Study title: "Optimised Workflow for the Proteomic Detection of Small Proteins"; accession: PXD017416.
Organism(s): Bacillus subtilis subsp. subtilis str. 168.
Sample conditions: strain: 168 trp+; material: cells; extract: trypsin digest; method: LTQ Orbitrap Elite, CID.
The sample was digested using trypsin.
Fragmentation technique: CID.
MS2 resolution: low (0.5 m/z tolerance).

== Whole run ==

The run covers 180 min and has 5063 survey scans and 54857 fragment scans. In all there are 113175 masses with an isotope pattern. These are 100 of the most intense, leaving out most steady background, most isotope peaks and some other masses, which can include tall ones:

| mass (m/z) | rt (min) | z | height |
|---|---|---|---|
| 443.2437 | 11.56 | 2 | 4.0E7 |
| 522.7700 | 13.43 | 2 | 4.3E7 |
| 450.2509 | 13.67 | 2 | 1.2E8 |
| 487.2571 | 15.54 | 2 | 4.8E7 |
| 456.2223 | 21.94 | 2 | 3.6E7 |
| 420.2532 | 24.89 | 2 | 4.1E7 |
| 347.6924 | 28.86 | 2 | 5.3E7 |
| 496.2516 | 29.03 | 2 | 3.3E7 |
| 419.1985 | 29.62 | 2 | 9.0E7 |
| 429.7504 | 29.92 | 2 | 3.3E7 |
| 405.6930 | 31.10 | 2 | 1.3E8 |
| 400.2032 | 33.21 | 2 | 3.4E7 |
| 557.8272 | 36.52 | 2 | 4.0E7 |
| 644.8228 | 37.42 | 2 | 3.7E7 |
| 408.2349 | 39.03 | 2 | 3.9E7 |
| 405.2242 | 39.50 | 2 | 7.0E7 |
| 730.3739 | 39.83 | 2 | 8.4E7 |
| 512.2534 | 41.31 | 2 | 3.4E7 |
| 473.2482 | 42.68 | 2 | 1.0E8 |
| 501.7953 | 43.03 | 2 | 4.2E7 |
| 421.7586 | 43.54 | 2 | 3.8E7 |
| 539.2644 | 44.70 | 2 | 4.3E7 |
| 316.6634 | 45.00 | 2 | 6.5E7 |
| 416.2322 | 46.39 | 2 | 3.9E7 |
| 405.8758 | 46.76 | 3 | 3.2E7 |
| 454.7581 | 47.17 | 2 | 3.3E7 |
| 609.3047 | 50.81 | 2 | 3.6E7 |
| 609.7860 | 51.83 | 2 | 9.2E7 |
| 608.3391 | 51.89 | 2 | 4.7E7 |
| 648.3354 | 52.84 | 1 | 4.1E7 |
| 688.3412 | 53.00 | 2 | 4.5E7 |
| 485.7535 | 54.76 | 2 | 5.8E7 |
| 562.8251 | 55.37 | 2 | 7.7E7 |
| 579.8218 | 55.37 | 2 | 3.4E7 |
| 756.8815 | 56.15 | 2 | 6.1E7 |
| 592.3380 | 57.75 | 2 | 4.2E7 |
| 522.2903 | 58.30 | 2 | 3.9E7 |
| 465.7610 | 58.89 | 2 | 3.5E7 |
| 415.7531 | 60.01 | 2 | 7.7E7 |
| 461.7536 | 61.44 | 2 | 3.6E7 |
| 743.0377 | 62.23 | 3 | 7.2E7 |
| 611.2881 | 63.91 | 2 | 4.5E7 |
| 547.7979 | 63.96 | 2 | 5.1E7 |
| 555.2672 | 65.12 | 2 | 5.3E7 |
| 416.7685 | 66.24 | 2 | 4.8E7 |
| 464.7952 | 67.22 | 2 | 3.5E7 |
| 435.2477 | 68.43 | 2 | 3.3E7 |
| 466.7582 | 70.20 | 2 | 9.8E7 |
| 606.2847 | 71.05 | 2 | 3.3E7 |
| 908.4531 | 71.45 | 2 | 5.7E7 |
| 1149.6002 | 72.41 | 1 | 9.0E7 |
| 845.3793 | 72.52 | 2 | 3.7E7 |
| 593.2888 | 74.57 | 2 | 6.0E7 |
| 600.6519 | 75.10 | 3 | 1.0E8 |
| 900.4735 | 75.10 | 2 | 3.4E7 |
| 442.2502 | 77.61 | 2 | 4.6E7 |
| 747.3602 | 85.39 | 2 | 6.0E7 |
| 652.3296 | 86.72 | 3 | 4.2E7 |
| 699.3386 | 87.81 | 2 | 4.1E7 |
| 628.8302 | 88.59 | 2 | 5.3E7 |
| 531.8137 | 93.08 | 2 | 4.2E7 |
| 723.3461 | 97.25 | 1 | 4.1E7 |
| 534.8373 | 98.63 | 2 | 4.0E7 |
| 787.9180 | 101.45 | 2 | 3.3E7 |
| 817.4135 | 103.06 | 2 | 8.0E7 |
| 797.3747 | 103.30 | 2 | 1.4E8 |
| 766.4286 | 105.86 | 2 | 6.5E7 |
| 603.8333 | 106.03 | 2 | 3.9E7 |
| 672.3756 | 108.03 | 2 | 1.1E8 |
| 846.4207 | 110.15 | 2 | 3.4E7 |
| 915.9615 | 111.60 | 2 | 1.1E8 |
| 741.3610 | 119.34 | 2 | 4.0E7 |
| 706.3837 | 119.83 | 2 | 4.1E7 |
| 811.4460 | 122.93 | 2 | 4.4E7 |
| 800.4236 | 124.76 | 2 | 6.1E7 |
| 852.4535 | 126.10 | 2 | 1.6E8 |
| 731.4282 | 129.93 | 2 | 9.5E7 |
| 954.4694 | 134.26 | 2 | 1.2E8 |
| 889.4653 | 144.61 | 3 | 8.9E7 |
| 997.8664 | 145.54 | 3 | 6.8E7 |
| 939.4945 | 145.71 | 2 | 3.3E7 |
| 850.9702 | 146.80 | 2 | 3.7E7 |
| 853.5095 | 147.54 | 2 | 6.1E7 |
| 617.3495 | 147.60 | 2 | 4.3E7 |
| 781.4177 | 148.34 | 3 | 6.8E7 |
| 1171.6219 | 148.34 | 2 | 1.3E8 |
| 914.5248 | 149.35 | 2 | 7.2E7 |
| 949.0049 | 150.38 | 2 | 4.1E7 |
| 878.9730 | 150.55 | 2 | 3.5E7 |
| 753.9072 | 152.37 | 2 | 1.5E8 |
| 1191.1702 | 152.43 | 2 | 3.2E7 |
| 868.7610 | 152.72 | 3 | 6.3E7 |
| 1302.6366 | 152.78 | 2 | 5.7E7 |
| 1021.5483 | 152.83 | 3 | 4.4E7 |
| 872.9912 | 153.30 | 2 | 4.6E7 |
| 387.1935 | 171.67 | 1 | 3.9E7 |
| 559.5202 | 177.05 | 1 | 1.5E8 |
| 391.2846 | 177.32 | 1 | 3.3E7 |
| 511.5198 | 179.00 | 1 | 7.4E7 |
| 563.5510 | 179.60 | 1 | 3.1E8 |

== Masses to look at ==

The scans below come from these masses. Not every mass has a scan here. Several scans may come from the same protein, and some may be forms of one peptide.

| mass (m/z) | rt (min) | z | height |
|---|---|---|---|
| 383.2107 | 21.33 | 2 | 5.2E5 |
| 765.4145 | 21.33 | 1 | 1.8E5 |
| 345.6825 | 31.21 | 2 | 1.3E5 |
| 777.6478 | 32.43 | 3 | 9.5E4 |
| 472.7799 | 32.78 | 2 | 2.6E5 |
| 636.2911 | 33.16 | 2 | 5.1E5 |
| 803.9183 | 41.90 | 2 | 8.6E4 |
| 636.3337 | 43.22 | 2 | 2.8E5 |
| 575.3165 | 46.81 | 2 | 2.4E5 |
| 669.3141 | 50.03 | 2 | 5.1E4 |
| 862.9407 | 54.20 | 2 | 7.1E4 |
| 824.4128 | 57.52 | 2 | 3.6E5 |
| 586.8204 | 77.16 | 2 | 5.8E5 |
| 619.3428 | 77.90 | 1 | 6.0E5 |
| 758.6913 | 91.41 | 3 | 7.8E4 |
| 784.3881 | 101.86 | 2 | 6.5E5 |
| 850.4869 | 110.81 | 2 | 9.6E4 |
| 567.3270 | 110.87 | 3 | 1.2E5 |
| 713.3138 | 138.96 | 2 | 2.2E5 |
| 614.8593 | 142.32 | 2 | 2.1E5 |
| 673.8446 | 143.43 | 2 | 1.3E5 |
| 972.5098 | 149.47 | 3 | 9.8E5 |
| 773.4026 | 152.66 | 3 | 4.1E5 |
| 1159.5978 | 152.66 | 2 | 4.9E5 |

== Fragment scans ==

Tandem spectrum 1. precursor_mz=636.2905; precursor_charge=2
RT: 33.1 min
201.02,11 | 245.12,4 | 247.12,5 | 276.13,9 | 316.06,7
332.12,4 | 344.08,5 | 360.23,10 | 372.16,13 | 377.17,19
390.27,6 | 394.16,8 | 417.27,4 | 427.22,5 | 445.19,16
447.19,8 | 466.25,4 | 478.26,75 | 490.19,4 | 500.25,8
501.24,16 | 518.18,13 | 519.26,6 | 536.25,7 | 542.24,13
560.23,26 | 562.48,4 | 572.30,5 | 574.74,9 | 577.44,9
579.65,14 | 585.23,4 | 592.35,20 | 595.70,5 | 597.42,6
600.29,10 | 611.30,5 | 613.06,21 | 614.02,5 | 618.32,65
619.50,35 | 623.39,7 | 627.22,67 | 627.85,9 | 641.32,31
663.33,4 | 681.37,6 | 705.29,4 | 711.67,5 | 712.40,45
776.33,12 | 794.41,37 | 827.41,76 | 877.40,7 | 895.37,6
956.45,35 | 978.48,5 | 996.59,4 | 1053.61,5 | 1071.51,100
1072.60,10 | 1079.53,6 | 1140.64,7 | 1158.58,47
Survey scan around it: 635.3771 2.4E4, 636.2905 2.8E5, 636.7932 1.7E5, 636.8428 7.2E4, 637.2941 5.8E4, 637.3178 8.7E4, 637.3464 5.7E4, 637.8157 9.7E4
Peak annotations:
mz,ion
276.13,y2
377.17,y3
478.26,y4
641.32,y5
712.40,y6
827.41,y7
956.45,y8
1071.51,y9
536.25,y9^2
1158.58,y10
579.65,y10^2
201.02,b2
316.06,b3
445.19,b4
560.23,b5
794.41,b7
895.37,b8
360.23,y3-17
623.39,y5-18
1140.64,y10-18
427.22,b4-18
542.24,b5-18
776.33,b7-18
877.40,b8-18
978.48,b9-18
1079.53,b10-18
417.27,a4
627.22,p-18^2
1072.60,y9+i
Candidate sequences:
1. ISDEDAYTTTR: confident

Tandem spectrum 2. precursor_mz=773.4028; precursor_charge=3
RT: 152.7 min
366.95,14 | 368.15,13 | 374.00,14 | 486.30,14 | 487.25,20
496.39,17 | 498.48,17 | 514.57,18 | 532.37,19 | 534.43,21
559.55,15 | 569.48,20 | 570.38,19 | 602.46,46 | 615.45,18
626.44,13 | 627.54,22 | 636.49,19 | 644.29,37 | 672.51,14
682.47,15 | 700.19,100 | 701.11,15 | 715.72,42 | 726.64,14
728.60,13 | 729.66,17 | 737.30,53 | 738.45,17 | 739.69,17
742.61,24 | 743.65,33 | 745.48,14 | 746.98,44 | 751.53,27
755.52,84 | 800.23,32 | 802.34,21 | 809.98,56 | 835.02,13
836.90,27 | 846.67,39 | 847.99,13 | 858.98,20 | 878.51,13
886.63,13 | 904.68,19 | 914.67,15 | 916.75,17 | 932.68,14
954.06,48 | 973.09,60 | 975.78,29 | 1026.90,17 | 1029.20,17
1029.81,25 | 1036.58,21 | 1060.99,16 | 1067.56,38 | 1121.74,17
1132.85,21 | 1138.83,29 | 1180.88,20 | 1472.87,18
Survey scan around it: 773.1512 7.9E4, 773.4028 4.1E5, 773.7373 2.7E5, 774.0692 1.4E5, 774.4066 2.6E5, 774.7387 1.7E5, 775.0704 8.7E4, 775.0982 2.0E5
Peak annotations:
mz,ion
487.25,y4
602.46,y5
715.72,y6
846.67,y7
975.78,y8
1138.83,y9
626.44,y10^2
809.98,y14^2
1067.56,b10
534.43,b10^2
1180.88,b11
1472.87,b13
737.30,b13^2
858.98,b15^2
916.75,b16^2
973.09,b17^2
1121.74,y9-17
569.48,b5-18
682.47,b6-18
672.51,b12^2 or a6
1029.81,b18^2 or y18-18^2
Candidate sequences:
1. ELSEQIPAQALYEMIDILNK: probable

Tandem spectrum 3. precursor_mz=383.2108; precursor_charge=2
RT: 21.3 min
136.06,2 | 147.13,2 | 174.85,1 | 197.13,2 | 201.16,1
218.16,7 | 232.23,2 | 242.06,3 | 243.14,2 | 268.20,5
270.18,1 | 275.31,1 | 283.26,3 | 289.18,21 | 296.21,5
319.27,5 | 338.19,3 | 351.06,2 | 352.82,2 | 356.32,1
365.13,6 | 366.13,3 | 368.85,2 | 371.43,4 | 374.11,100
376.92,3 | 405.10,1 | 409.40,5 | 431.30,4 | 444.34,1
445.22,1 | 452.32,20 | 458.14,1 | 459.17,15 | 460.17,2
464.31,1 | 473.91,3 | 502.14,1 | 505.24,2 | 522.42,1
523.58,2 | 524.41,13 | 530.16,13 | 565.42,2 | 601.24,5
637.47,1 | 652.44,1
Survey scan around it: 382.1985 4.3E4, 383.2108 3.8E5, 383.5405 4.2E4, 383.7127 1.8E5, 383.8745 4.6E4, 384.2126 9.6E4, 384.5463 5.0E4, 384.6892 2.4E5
Peak annotations:
mz,ion
218.16,y2
289.18,y3
452.32,y4
565.42,y5
283.26,y5^2
296.21,b3-18
459.17,b4-18
530.16,b5-18
601.24,b6-18
374.11,p-18^2
460.17,b4-18+i
Candidate sequences:
1. EAIYAAK: probable

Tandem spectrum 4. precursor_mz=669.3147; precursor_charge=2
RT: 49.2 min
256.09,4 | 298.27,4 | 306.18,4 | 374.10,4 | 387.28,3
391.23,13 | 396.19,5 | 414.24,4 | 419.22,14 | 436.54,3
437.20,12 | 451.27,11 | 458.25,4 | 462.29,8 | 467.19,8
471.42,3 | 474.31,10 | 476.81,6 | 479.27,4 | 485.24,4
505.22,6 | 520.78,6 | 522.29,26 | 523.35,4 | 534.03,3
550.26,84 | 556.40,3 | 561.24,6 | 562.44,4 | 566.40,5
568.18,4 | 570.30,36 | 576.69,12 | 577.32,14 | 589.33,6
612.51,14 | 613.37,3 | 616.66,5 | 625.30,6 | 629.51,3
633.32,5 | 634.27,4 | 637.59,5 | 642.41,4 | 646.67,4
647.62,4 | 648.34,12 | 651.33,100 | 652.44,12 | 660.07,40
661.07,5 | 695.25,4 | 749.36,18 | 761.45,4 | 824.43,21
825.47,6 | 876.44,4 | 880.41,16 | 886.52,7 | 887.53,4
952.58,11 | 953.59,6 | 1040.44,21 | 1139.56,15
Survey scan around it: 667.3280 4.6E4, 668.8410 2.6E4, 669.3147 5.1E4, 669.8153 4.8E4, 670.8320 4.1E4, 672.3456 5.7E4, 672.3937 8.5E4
Peak annotations:
mz,ion
462.29,y4
577.32,y5
648.34,y6
749.36,y7
880.41,y8
1040.44,y9
520.78,y9^2
1139.56,y10
570.30,y10^2
298.27,b3
458.25,b4
589.33,b5
761.45,b7
876.44,b8
660.07,p-18^2
Candidate sequences:
1. VVVC[Carbamidomethyl]MTADTGER: confident

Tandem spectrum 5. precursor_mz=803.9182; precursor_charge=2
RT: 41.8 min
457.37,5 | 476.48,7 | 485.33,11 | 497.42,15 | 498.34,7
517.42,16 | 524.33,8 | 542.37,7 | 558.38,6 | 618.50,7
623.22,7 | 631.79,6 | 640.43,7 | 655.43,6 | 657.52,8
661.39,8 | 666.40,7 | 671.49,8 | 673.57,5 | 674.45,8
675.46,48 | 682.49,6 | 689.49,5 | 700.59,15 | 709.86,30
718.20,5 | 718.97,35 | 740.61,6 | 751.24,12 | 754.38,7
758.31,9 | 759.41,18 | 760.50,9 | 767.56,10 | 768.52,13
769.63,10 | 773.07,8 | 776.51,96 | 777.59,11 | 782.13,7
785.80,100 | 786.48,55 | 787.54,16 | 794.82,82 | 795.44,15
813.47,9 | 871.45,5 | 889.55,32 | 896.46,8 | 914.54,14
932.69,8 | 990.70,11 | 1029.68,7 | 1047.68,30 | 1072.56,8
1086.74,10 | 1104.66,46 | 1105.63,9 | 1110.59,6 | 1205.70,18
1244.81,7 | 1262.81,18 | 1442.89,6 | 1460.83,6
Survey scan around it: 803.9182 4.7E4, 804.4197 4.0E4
Peak annotations:
mz,ion
517.42,y5
618.50,y6
675.46,y7
776.51,y8
889.55,y9
990.70,y10
1047.68,y11
524.33,y11^2
1104.66,y12
1205.70,y13
1262.81,y14
718.97,y16^2
754.38,y17^2
932.69,b11
1460.83,b17
657.52,y7-18
759.41,y8-17
1029.68,y11-18
1086.74,y12-18
1244.81,y14-18
666.40,y15-18^2
485.33,b6-18
542.37,b7-18
813.47,b10-18
914.54,b11-18
1072.56,b13-18
1442.89,b17-18
794.82,p-18^2
760.50,y8-17+i
777.59,y8+i
1105.63,y12+i
Candidate sequences:
1. VASSGTGGTITGTGEALK: confident

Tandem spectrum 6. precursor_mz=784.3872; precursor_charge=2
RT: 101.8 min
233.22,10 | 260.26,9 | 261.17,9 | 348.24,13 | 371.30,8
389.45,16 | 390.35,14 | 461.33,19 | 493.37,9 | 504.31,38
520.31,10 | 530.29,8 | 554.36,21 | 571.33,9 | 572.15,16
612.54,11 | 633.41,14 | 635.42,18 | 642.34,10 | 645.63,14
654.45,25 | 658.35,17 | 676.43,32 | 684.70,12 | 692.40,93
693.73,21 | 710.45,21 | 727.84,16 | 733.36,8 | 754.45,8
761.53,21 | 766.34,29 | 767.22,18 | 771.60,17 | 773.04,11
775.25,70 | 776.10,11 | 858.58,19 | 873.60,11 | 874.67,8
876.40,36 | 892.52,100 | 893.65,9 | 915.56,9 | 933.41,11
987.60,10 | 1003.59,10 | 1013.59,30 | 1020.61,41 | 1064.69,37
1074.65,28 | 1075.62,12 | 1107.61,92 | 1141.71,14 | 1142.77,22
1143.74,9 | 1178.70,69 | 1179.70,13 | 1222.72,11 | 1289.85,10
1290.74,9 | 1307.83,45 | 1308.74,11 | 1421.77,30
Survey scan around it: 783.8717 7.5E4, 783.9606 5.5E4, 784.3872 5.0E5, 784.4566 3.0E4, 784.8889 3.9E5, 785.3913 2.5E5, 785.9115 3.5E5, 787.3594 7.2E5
Peak annotations:
mz,ion
260.26,y2
389.45,y3
504.31,y4
635.42,y5
692.40,y6
892.52,y8
1020.61,y9
1107.61,y10
554.36,y10^2
1178.70,y11
1307.83,y12
654.45,y12^2
727.84,y13^2
461.33,b4
676.43,b6
876.40,b8
933.41,b9
1064.69,b10
1421.77,b13
371.30,y3-18
1003.59,y9-17
530.29,b5-18
658.35,b6-18
858.58,b8-18
915.56,b9-18
233.22,a2
520.31,a5
761.53,a7 or y7-18
775.25,p-18^2
893.65,y8+i
Candidate sequences:
1. LFEASQLSGMDELK: confident

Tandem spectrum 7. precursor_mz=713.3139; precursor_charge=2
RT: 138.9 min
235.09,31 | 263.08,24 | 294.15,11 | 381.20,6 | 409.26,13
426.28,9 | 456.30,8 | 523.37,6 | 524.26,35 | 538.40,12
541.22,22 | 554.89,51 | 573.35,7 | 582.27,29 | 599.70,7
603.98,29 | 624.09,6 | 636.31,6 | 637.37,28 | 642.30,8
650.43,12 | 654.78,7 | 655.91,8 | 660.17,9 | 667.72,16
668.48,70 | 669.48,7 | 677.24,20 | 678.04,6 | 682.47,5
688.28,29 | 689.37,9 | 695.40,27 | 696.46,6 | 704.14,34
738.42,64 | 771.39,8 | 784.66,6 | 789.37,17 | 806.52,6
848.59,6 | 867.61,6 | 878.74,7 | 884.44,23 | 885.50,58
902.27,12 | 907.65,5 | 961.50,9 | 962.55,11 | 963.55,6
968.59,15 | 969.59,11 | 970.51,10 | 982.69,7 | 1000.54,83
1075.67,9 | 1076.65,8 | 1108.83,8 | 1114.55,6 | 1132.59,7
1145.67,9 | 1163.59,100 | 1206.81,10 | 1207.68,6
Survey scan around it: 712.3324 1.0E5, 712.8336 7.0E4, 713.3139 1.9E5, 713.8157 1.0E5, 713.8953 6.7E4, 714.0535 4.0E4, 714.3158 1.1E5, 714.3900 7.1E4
Peak annotations:
mz,ion
294.15,y2
409.26,y3
524.26,y4
637.37,y5
738.42,y6
885.50,y7
1000.54,y8
1163.59,y9
582.27,y9^2
655.91,y10^2
263.08,b2
426.28,b3
541.22,b4
688.28,b5
789.37,b6
1132.59,b9
867.61,y7-18
573.35,y9-18^2
523.37,b4-18
771.39,b6-18
884.44,b7-18
1114.55,b9-18
235.09,a2
704.14,p-18^2
689.37,b5+i
Candidate sequences:
1. DFYDFTIDDFK: confident

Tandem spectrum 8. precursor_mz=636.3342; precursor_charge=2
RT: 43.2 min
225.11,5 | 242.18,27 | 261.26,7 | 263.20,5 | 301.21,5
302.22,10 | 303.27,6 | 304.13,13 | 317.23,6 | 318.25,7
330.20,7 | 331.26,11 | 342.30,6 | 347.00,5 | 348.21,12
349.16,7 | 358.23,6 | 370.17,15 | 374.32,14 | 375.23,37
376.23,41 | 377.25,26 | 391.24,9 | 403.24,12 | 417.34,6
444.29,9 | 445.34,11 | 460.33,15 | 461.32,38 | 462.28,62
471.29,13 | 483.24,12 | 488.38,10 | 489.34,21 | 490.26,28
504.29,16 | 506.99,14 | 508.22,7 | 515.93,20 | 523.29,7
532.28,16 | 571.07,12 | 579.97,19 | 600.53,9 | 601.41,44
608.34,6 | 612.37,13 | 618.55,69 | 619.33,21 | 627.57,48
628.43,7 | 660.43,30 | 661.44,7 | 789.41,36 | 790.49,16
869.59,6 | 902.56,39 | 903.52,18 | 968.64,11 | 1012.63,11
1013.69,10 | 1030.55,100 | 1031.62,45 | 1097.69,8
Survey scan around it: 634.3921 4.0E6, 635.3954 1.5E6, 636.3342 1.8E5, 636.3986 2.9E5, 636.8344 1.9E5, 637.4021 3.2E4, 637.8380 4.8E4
Peak annotations:
mz,ion
304.13,y2
403.24,y3
532.28,y4
660.43,y5
789.41,y6
902.56,y7
1030.55,y8
515.93,y8^2
579.97,y9^2
242.18,b2
370.17,b3
483.24,b4
612.37,b5
869.59,b7
968.64,b8
1097.69,b9
225.11,b2-17
342.30,a3
627.57,p-18^2
661.44,y5+i
790.49,y6+i
903.52,y7+i
1031.62,y8+i
Candidate sequences:
1. IQQLEQEVER: confident

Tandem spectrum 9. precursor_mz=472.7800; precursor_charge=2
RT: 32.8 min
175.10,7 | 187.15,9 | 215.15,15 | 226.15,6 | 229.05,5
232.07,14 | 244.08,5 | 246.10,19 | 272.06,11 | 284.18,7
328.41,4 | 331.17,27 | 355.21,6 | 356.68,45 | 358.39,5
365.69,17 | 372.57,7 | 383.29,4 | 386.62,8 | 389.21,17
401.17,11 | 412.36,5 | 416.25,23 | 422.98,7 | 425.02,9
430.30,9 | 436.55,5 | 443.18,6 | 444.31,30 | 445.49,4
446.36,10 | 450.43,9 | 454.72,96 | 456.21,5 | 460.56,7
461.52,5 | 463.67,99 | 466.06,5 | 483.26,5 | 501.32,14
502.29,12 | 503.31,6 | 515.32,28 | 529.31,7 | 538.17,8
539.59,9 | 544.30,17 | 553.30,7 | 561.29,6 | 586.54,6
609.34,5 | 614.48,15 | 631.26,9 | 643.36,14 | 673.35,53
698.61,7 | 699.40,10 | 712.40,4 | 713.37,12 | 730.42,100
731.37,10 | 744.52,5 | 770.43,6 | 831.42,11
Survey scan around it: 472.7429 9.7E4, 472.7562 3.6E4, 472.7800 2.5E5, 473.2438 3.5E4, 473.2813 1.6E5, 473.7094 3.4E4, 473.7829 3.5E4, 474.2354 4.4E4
Peak annotations:
mz,ion
175.10,y1
232.07,y2
331.17,y3
444.31,y4
515.32,y5
643.36,y6
730.42,y7
365.69,y7^2
831.42,y8
416.25,y8^2
215.15,b2
430.30,b4
501.32,b5
614.48,b6
713.37,b7
770.43,b8
712.40,y7-18
356.68,y7-18^2
284.18,b3-18
483.26,b5-18
187.15,a2
463.67,p-18^2
445.49,y4+i
731.37,y7+i
Candidate sequences:
1. ITSQAIVGR: confident

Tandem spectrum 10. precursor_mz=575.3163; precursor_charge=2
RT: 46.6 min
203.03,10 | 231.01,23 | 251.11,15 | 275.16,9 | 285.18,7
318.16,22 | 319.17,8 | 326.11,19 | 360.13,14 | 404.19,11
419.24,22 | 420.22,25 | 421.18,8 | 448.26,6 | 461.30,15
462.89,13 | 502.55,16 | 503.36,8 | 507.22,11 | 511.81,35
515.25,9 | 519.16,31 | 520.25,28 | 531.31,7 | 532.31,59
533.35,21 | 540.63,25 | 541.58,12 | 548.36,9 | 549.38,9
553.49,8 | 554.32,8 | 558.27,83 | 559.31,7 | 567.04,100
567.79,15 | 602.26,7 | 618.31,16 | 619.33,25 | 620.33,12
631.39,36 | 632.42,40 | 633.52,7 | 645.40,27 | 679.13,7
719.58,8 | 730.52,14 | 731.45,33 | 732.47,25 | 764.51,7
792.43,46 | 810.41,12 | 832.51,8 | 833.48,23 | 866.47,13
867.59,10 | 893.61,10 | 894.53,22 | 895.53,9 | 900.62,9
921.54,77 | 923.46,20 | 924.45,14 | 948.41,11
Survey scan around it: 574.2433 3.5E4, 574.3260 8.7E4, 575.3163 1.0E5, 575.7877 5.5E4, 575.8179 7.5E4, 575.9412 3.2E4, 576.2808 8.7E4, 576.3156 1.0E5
Peak annotations:
mz,ion
318.16,y4
419.24,y5
532.31,y6
631.39,y7
730.52,y8
893.61,y9
420.22,b4
519.16,b5
618.31,b6
731.45,b7
832.51,b8
515.25,y6-17
421.18,b4+i
533.35,y6+i
Candidate sequences:
1. GAQYVVITGGGK: confident

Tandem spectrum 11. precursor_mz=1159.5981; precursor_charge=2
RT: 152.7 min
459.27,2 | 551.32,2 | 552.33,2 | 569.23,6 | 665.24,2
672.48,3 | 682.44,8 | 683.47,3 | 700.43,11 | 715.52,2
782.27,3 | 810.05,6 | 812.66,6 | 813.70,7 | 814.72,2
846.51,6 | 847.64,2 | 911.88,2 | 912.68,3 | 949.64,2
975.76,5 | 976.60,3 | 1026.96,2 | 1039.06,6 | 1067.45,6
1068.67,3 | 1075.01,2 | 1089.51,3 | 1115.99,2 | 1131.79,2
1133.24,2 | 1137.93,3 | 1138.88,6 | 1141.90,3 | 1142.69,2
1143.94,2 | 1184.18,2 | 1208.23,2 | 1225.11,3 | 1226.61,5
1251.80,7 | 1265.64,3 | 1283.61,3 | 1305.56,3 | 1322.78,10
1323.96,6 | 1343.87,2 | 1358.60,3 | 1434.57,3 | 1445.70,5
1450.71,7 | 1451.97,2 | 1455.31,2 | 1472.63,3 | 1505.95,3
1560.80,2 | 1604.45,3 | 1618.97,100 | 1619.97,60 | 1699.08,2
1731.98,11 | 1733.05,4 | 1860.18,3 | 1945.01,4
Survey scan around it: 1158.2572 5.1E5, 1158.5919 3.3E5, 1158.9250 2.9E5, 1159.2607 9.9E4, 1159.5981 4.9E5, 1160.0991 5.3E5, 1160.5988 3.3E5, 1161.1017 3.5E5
Same neutral mass as scan 2, in a different charge state and at about the same time. The peaks in common include scan 2's b10, b13, y6, y7, y8 and y14^2.
Peak annotations:
mz,ion
715.52,y6
846.51,y7
975.76,y8
1251.80,y10
1322.78,y11
1450.71,y12
1618.97,y14
810.05,y14^2
1731.98,y15
1860.18,y16
459.27,b4
700.43,b6
1067.45,b10
1343.87,b12
1472.63,b13
1945.01,b17
569.23,b5-18
682.44,b6-18
672.48,a6
847.64,y7+i
976.60,y8+i
1323.96,y11+i
1619.97,y14+i
1733.05,y15+i
Candidate sequences:
1. ELSEQIPAQALYEMIDILNK: confident

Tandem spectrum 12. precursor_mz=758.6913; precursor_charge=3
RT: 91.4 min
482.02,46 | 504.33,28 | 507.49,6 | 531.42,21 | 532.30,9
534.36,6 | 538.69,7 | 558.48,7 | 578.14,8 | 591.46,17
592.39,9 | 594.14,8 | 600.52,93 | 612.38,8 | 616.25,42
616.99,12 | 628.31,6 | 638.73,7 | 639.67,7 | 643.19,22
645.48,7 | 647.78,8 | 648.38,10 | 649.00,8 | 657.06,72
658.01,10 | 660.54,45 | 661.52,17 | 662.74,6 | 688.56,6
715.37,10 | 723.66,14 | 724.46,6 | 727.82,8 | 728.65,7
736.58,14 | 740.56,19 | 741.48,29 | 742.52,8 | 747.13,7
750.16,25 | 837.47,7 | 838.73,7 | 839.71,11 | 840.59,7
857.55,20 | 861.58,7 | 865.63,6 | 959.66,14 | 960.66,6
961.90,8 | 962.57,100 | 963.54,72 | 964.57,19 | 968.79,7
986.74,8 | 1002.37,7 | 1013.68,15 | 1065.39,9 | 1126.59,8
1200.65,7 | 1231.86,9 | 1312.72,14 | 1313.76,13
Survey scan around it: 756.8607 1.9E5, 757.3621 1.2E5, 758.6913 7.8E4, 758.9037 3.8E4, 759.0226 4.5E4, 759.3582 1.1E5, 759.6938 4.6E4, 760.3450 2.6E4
Peak annotations:
mz,ion
736.58,y6
865.63,y7
962.57,y8
482.02,y8^2
1013.68,b9
507.49,b9^2
600.52,b11^2
1312.72,b12
657.06,b12^2
504.33,y4-18
837.47,b7-18
591.46,b11-18^2 or y16^3
963.54,y8+i
1313.76,b12+i
Candidate sequences:
1. IC[Carbamidomethyl]QTSHQSAADLPEVDMLMK: probable

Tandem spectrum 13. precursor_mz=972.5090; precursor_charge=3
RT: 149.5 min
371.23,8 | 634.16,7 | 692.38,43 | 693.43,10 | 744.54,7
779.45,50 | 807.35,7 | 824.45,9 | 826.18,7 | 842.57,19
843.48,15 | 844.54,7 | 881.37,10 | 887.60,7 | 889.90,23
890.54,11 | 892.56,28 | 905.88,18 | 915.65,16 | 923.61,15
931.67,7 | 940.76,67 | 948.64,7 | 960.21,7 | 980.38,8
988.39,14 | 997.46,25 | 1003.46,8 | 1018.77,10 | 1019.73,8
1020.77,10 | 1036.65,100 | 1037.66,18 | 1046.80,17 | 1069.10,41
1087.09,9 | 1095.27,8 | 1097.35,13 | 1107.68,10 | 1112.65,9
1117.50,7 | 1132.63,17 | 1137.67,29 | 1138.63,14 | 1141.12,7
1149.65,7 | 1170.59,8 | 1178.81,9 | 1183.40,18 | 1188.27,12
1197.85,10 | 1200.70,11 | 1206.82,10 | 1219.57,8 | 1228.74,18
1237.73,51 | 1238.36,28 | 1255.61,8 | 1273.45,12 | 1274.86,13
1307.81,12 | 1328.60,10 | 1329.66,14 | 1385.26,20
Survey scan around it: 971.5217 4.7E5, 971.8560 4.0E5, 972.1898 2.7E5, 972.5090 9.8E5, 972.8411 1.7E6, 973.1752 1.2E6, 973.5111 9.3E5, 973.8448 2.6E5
Against scan 6, this peptide measures about 1347.75 Da heavier. Shared peaks include that scan's y6, y8, y10 and y12.
Peak annotations:
mz,ion
692.38,y6
779.45,y7
892.56,y8
1107.68,y10
1307.81,y12
889.90,y16^2
940.76,y17^2
997.46,y18^2
1046.80,y19^2
1097.35,y20^2
1237.73,y23^2
1273.45,y24^2
1329.66,y25^2
371.23,b3
824.45,b8
923.61,b9
1036.65,b10
1137.67,b11
948.64,b18^2
1069.10,b20^2
1112.65,b21^2
1141.12,b22^2
1328.60,b25^2
931.67,y17-18^2
1228.74,y23-18^2
1197.85,b23-18^2
1206.82,b23^2 or a12
693.43,y6+i
1037.66,b10+i
1138.63,b11+i
Candidate sequences:
1. EQLAPLATVITPNLFEASQLSGMDELK: confident

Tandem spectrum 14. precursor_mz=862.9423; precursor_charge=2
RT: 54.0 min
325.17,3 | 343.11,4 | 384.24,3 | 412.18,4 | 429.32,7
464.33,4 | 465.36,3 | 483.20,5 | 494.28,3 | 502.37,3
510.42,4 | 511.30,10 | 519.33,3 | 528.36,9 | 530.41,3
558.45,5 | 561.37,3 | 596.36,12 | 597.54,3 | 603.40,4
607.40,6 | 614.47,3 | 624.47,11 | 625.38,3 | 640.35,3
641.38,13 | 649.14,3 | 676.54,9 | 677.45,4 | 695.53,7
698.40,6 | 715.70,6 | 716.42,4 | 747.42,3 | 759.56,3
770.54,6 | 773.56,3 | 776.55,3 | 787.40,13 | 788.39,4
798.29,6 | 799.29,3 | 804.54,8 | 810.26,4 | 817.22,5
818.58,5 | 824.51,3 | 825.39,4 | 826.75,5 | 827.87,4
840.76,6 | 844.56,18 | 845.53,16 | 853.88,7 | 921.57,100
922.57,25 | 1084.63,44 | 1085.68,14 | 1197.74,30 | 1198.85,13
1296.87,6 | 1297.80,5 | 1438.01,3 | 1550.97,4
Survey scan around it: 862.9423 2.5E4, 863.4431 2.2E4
Peak annotations:
mz,ion
558.45,y5
695.53,y6
824.51,y7
921.57,y8
1084.63,y9
1197.74,y10
1296.87,y11
649.14,y11^2
770.54,y13^2
429.32,b4
528.36,b5
641.38,b6
804.54,b7
1550.97,b14
412.18,b4-17
510.42,b5-18
511.30,b5-17
624.47,b6-17
787.40,b7-17
625.38,b6-17+i
788.39,b7-17+i
922.57,y8+i
1085.68,y9+i
1198.85,y10+i
1297.80,y11+i
Candidate sequences:
1. [Carbamidomethyl]-GANEVLYPEHAQALR: possible
2. GANE[Carbamidomethyl]VLYPEHAQALR: unlikely
Positional isomers that this scan does not fully resolve.

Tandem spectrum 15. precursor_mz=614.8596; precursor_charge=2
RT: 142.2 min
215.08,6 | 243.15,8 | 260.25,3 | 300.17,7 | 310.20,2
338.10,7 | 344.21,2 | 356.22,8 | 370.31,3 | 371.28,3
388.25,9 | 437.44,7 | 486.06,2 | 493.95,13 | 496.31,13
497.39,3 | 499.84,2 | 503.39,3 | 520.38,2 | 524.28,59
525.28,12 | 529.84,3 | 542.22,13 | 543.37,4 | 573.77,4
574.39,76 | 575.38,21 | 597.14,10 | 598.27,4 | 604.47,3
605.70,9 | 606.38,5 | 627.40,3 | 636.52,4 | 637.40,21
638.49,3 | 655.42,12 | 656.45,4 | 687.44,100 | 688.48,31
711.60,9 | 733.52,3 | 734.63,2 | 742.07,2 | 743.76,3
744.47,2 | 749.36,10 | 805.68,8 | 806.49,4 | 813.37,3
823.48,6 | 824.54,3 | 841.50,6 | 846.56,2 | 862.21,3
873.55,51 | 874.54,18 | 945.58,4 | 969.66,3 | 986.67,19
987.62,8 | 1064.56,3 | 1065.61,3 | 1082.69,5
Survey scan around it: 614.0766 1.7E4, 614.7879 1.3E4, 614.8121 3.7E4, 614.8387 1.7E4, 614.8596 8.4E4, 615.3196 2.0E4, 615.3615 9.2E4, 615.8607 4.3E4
Peak annotations:
mz,ion
260.25,y2
388.25,y3
574.39,y4
687.44,y5
344.21,y5^2
873.55,y6
986.67,y7
493.95,y7^2
243.15,b2
356.22,b3
542.22,b4
655.42,b5
841.50,b6
370.31,y3-18
524.28,b4-18
637.40,b5-18
823.48,b6-18
1064.56,b8-18
215.08,a2
627.40,a5
605.70,p-18^2
525.28,b4-18+i
543.37,b4+i
575.38,y4+i
638.49,b5-18+i
656.45,b5+i
688.48,y5+i
824.54,b6-18+i
874.54,y6+i
987.62,y7+i
Candidate sequences:
1. ELLWIWQLK: confident

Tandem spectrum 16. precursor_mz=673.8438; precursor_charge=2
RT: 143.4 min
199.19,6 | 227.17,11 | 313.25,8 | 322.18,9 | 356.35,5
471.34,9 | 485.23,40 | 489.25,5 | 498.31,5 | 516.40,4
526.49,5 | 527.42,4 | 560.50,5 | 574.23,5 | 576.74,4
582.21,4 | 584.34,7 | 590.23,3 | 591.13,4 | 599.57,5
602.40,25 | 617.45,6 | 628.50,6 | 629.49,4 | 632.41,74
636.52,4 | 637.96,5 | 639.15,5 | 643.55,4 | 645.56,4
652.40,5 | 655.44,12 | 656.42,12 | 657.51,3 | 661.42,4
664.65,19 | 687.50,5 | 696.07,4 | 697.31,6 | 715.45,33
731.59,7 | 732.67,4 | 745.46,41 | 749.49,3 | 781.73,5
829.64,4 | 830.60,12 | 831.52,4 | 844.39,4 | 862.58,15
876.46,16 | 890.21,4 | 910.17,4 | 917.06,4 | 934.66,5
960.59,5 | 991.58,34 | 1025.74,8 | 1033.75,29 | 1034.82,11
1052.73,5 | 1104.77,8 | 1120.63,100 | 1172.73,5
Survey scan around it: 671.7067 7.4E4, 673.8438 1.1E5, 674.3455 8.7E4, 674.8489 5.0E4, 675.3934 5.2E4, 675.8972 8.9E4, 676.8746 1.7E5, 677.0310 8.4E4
Peak annotations:
mz,ion
322.18,y2
485.23,y3
632.41,y4
745.46,y5
876.46,y6
991.58,y7
1120.63,y8
617.45,y9^2
227.17,b2
356.35,b3
471.34,b4
602.40,b5
715.45,b6
862.58,b7
1025.74,b8
1172.73,b9
584.34,b5-18
199.19,a2
687.50,a6
Candidate sequences:
1. LIEDMIFYFR: confident

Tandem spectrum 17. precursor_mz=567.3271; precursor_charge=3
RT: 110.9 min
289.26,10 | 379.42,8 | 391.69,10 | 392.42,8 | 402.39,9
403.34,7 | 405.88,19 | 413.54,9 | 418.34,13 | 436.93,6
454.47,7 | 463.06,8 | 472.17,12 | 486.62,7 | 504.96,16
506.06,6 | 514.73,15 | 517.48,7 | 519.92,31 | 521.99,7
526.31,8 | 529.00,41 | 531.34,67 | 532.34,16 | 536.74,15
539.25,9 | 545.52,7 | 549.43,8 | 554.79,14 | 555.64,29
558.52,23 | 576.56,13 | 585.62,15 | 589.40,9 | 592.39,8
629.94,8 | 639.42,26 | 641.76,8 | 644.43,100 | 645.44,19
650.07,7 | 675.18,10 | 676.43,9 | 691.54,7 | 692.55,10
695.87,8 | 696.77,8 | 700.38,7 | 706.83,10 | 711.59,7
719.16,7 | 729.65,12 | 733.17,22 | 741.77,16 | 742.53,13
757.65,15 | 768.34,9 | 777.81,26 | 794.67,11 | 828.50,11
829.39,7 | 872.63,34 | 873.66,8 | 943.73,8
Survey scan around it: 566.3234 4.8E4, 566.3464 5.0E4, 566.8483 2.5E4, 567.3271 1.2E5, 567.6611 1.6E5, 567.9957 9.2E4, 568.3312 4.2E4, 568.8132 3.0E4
Peak annotations:
mz,ion
289.26,y3
402.39,y4
644.43,y6
757.65,y7
379.42,y7^2
872.63,y8
436.93,y8^2
486.62,y9^2
418.34,b4
729.65,b7
828.50,b8
943.73,b9
529.00,b10^2
650.07,b12^2
706.83,b13^2
711.59,b7-18
519.92,b10-18^2
733.17,b14-18^2
531.34,y5 or b5
576.56,b11-18^2 or y11-18^2
585.62,y11^2 or b11^2
777.81,b15^2 or y15-18^2
645.44,y6+i
829.39,b8+i
873.66,y8+i
Candidate sequences:
1. KTGMLPTVDIIELAAK: confident

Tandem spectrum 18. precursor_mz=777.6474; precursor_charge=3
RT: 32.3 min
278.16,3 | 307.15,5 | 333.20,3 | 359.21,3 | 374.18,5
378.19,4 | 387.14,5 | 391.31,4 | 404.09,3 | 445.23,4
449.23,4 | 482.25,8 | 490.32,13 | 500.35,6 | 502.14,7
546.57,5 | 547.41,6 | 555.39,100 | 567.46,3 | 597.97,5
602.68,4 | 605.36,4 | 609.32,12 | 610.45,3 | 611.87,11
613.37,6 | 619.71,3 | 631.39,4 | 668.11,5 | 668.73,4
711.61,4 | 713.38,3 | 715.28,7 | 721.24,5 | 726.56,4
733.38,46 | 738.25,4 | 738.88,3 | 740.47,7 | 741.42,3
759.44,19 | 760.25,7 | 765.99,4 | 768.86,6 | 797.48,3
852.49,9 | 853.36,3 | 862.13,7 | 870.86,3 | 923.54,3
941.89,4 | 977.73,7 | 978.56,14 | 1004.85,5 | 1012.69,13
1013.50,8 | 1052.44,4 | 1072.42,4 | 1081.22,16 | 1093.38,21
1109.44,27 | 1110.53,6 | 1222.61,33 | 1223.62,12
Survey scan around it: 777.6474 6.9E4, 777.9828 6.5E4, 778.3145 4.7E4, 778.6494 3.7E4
Peak annotations:
mz,ion
307.15,y2
378.19,y3
449.23,y4
609.32,y5
738.25,y6
852.49,y7
1109.44,y9
555.39,y9^2
1081.22,y18^2
445.23,b4
978.56,b9
547.41,b10^2
1222.61,b11
611.87,b11^2
740.47,b13^2
797.48,b14^2
1012.69,y8 or b18^2
1093.38,b19^2 or b10
610.45,y5+i
853.36,y7+i
1110.53,y9+i
1223.62,b11+i
Candidate sequences:
1. AVNC[Carbamidomethyl]EHAPVDEPC[Carbamidomethyl]NEC[Carbamidomethyl]AAC[Carbamidomethyl]K: confident

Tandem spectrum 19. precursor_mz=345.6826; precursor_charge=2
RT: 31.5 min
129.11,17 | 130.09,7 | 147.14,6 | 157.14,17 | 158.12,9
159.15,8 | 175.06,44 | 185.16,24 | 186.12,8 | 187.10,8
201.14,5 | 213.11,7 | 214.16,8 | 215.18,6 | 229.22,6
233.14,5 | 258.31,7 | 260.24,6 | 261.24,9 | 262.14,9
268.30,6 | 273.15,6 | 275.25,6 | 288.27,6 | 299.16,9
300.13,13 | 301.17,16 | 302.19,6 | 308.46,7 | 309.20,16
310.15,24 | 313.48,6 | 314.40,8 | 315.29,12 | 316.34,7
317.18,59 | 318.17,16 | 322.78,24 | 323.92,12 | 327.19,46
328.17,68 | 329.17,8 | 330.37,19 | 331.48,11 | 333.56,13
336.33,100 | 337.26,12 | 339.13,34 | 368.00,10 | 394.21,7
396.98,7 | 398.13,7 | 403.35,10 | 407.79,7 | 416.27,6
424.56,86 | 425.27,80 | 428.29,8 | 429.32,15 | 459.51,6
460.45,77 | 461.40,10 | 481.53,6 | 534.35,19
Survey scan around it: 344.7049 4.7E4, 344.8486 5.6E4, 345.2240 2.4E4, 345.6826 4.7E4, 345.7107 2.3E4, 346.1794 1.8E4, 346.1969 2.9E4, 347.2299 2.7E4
Peak annotations: none made
Candidate sequences: unknown

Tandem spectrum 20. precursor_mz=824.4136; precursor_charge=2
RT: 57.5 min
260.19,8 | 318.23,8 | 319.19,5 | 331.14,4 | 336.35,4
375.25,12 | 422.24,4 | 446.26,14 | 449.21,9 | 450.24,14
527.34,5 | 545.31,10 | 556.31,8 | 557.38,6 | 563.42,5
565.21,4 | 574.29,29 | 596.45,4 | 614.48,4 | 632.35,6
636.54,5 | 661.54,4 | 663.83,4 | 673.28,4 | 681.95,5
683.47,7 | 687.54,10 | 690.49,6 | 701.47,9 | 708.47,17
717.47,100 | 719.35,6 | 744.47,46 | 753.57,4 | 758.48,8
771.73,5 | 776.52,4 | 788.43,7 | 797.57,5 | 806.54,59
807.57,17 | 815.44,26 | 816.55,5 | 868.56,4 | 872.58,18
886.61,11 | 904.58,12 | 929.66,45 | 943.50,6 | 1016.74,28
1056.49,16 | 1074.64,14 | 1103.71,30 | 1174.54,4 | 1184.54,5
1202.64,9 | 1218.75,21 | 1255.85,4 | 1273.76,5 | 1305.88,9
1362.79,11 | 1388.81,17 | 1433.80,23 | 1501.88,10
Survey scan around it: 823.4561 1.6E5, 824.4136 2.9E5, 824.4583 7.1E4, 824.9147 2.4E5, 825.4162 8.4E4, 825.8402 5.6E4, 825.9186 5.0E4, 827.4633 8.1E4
Peak annotations:
mz,ion
260.19,y2
375.25,y3
446.26,y4
574.29,y5
687.54,y6
744.47,y7
872.58,y9
929.66,y10
1016.74,y11
1103.71,y12
1218.75,y13
1305.88,y14
1362.79,y15
681.95,y15^2
1433.80,y16
717.47,y16^2
545.31,b6
632.35,b7
719.35,b8
776.52,b9
904.58,b11
1074.64,b13
1202.64,b14
1273.76,b15
1388.81,b16
1501.88,b17
797.57,y8-18
708.47,y16-18^2
527.34,b6-18
614.48,b7-18
701.47,b8-18
758.48,b9-18
886.61,b11-18
943.50,b12-18
1184.54,b14-18
1255.85,b15-18
Candidate sequences:
1. TIAGSDSSGGAGIQADLK: confident

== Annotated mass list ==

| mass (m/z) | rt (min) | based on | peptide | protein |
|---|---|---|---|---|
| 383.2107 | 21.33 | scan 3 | EAIYAAK | pdxK |
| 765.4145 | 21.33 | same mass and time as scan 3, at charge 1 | EAIYAAK | pdxK |
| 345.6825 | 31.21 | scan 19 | unknown | - |
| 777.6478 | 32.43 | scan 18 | AVNC[Carbamidomethyl]EHAPVDEPC[Carbamidomethyl]NEC[Carbamidomethyl]AAC[Carbamidomethyl]K | dnaX |
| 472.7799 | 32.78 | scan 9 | ITSQAIVGR | dnaX |
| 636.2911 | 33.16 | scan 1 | ISDEDAYTTTR | ytkP |
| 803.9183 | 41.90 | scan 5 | VASSGTGGTITGTGEALK | ytkP |
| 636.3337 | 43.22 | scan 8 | IQQLEQEVER | dnaX |
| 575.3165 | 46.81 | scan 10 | GAQYVVITGGGK | pdxK |
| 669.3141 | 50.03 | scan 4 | VVVC[Carbamidomethyl]MTADTGER | ytkP |
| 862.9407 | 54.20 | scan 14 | [Carbamidomethyl]-GANEVLYPEHAQALR (only a guess) | pdxK, if the peptide is right |
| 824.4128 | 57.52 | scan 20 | TIAGSDSSGGAGIQADLK | pdxK |
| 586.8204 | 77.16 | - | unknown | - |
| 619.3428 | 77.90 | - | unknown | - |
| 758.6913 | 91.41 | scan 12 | IC[Carbamidomethyl]QTSHQSAADLPEVDMLMK | dnaX |
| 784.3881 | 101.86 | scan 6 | LFEASQLSGMDELK | pdxK |
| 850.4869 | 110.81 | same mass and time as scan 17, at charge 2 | KTGMLPTVDIIELAAK | pdxK |
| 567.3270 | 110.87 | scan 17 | KTGMLPTVDIIELAAK | pdxK |
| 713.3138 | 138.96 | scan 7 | DFYDFTIDDFK | thyA1 |
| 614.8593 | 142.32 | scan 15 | ELLWIWQLK | thyA1 |
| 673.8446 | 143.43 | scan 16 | LIEDMIFYFR | dnaX |
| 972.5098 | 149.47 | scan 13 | EQLAPLATVITPNLFEASQLSGMDELK | pdxK |
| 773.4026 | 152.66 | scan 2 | ELSEQIPAQALYEMIDILNK | dnaX |
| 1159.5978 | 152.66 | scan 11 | ELSEQIPAQALYEMIDILNK | dnaX |

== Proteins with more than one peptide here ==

- Scans 1, 4 and 5: 3 peptides of Probable cysteine synthase (ytkP, O34476). These scans cover residues 178-195, 247-257 and 290-301 of its 311 residues.
- Scans 2, 8, 9, 11, 12, 16 and 18: 6 peptides of DNA polymerase III subunit tau (dnaX, P09122). These scans cover residues 61-80, 178-186, 281-290, 316-335, 357-376 and 378-387 of its 563 residues.
- Scans 3, 6, 10, 13, 17 and 20: 6 peptides of Pyridoxine kinase (pdxK, P39610). These scans cover residues 8-25, 79-94, 129-155, 171-182 and 234-240 of its 271 residues. Scan 14 may belong here too.
- Scans 7 and 15: 2 peptides of Thymidylate synthase 1 (thyA1, P0CI79). These scans cover residues 71-79 and 253-263 of its 279 residues.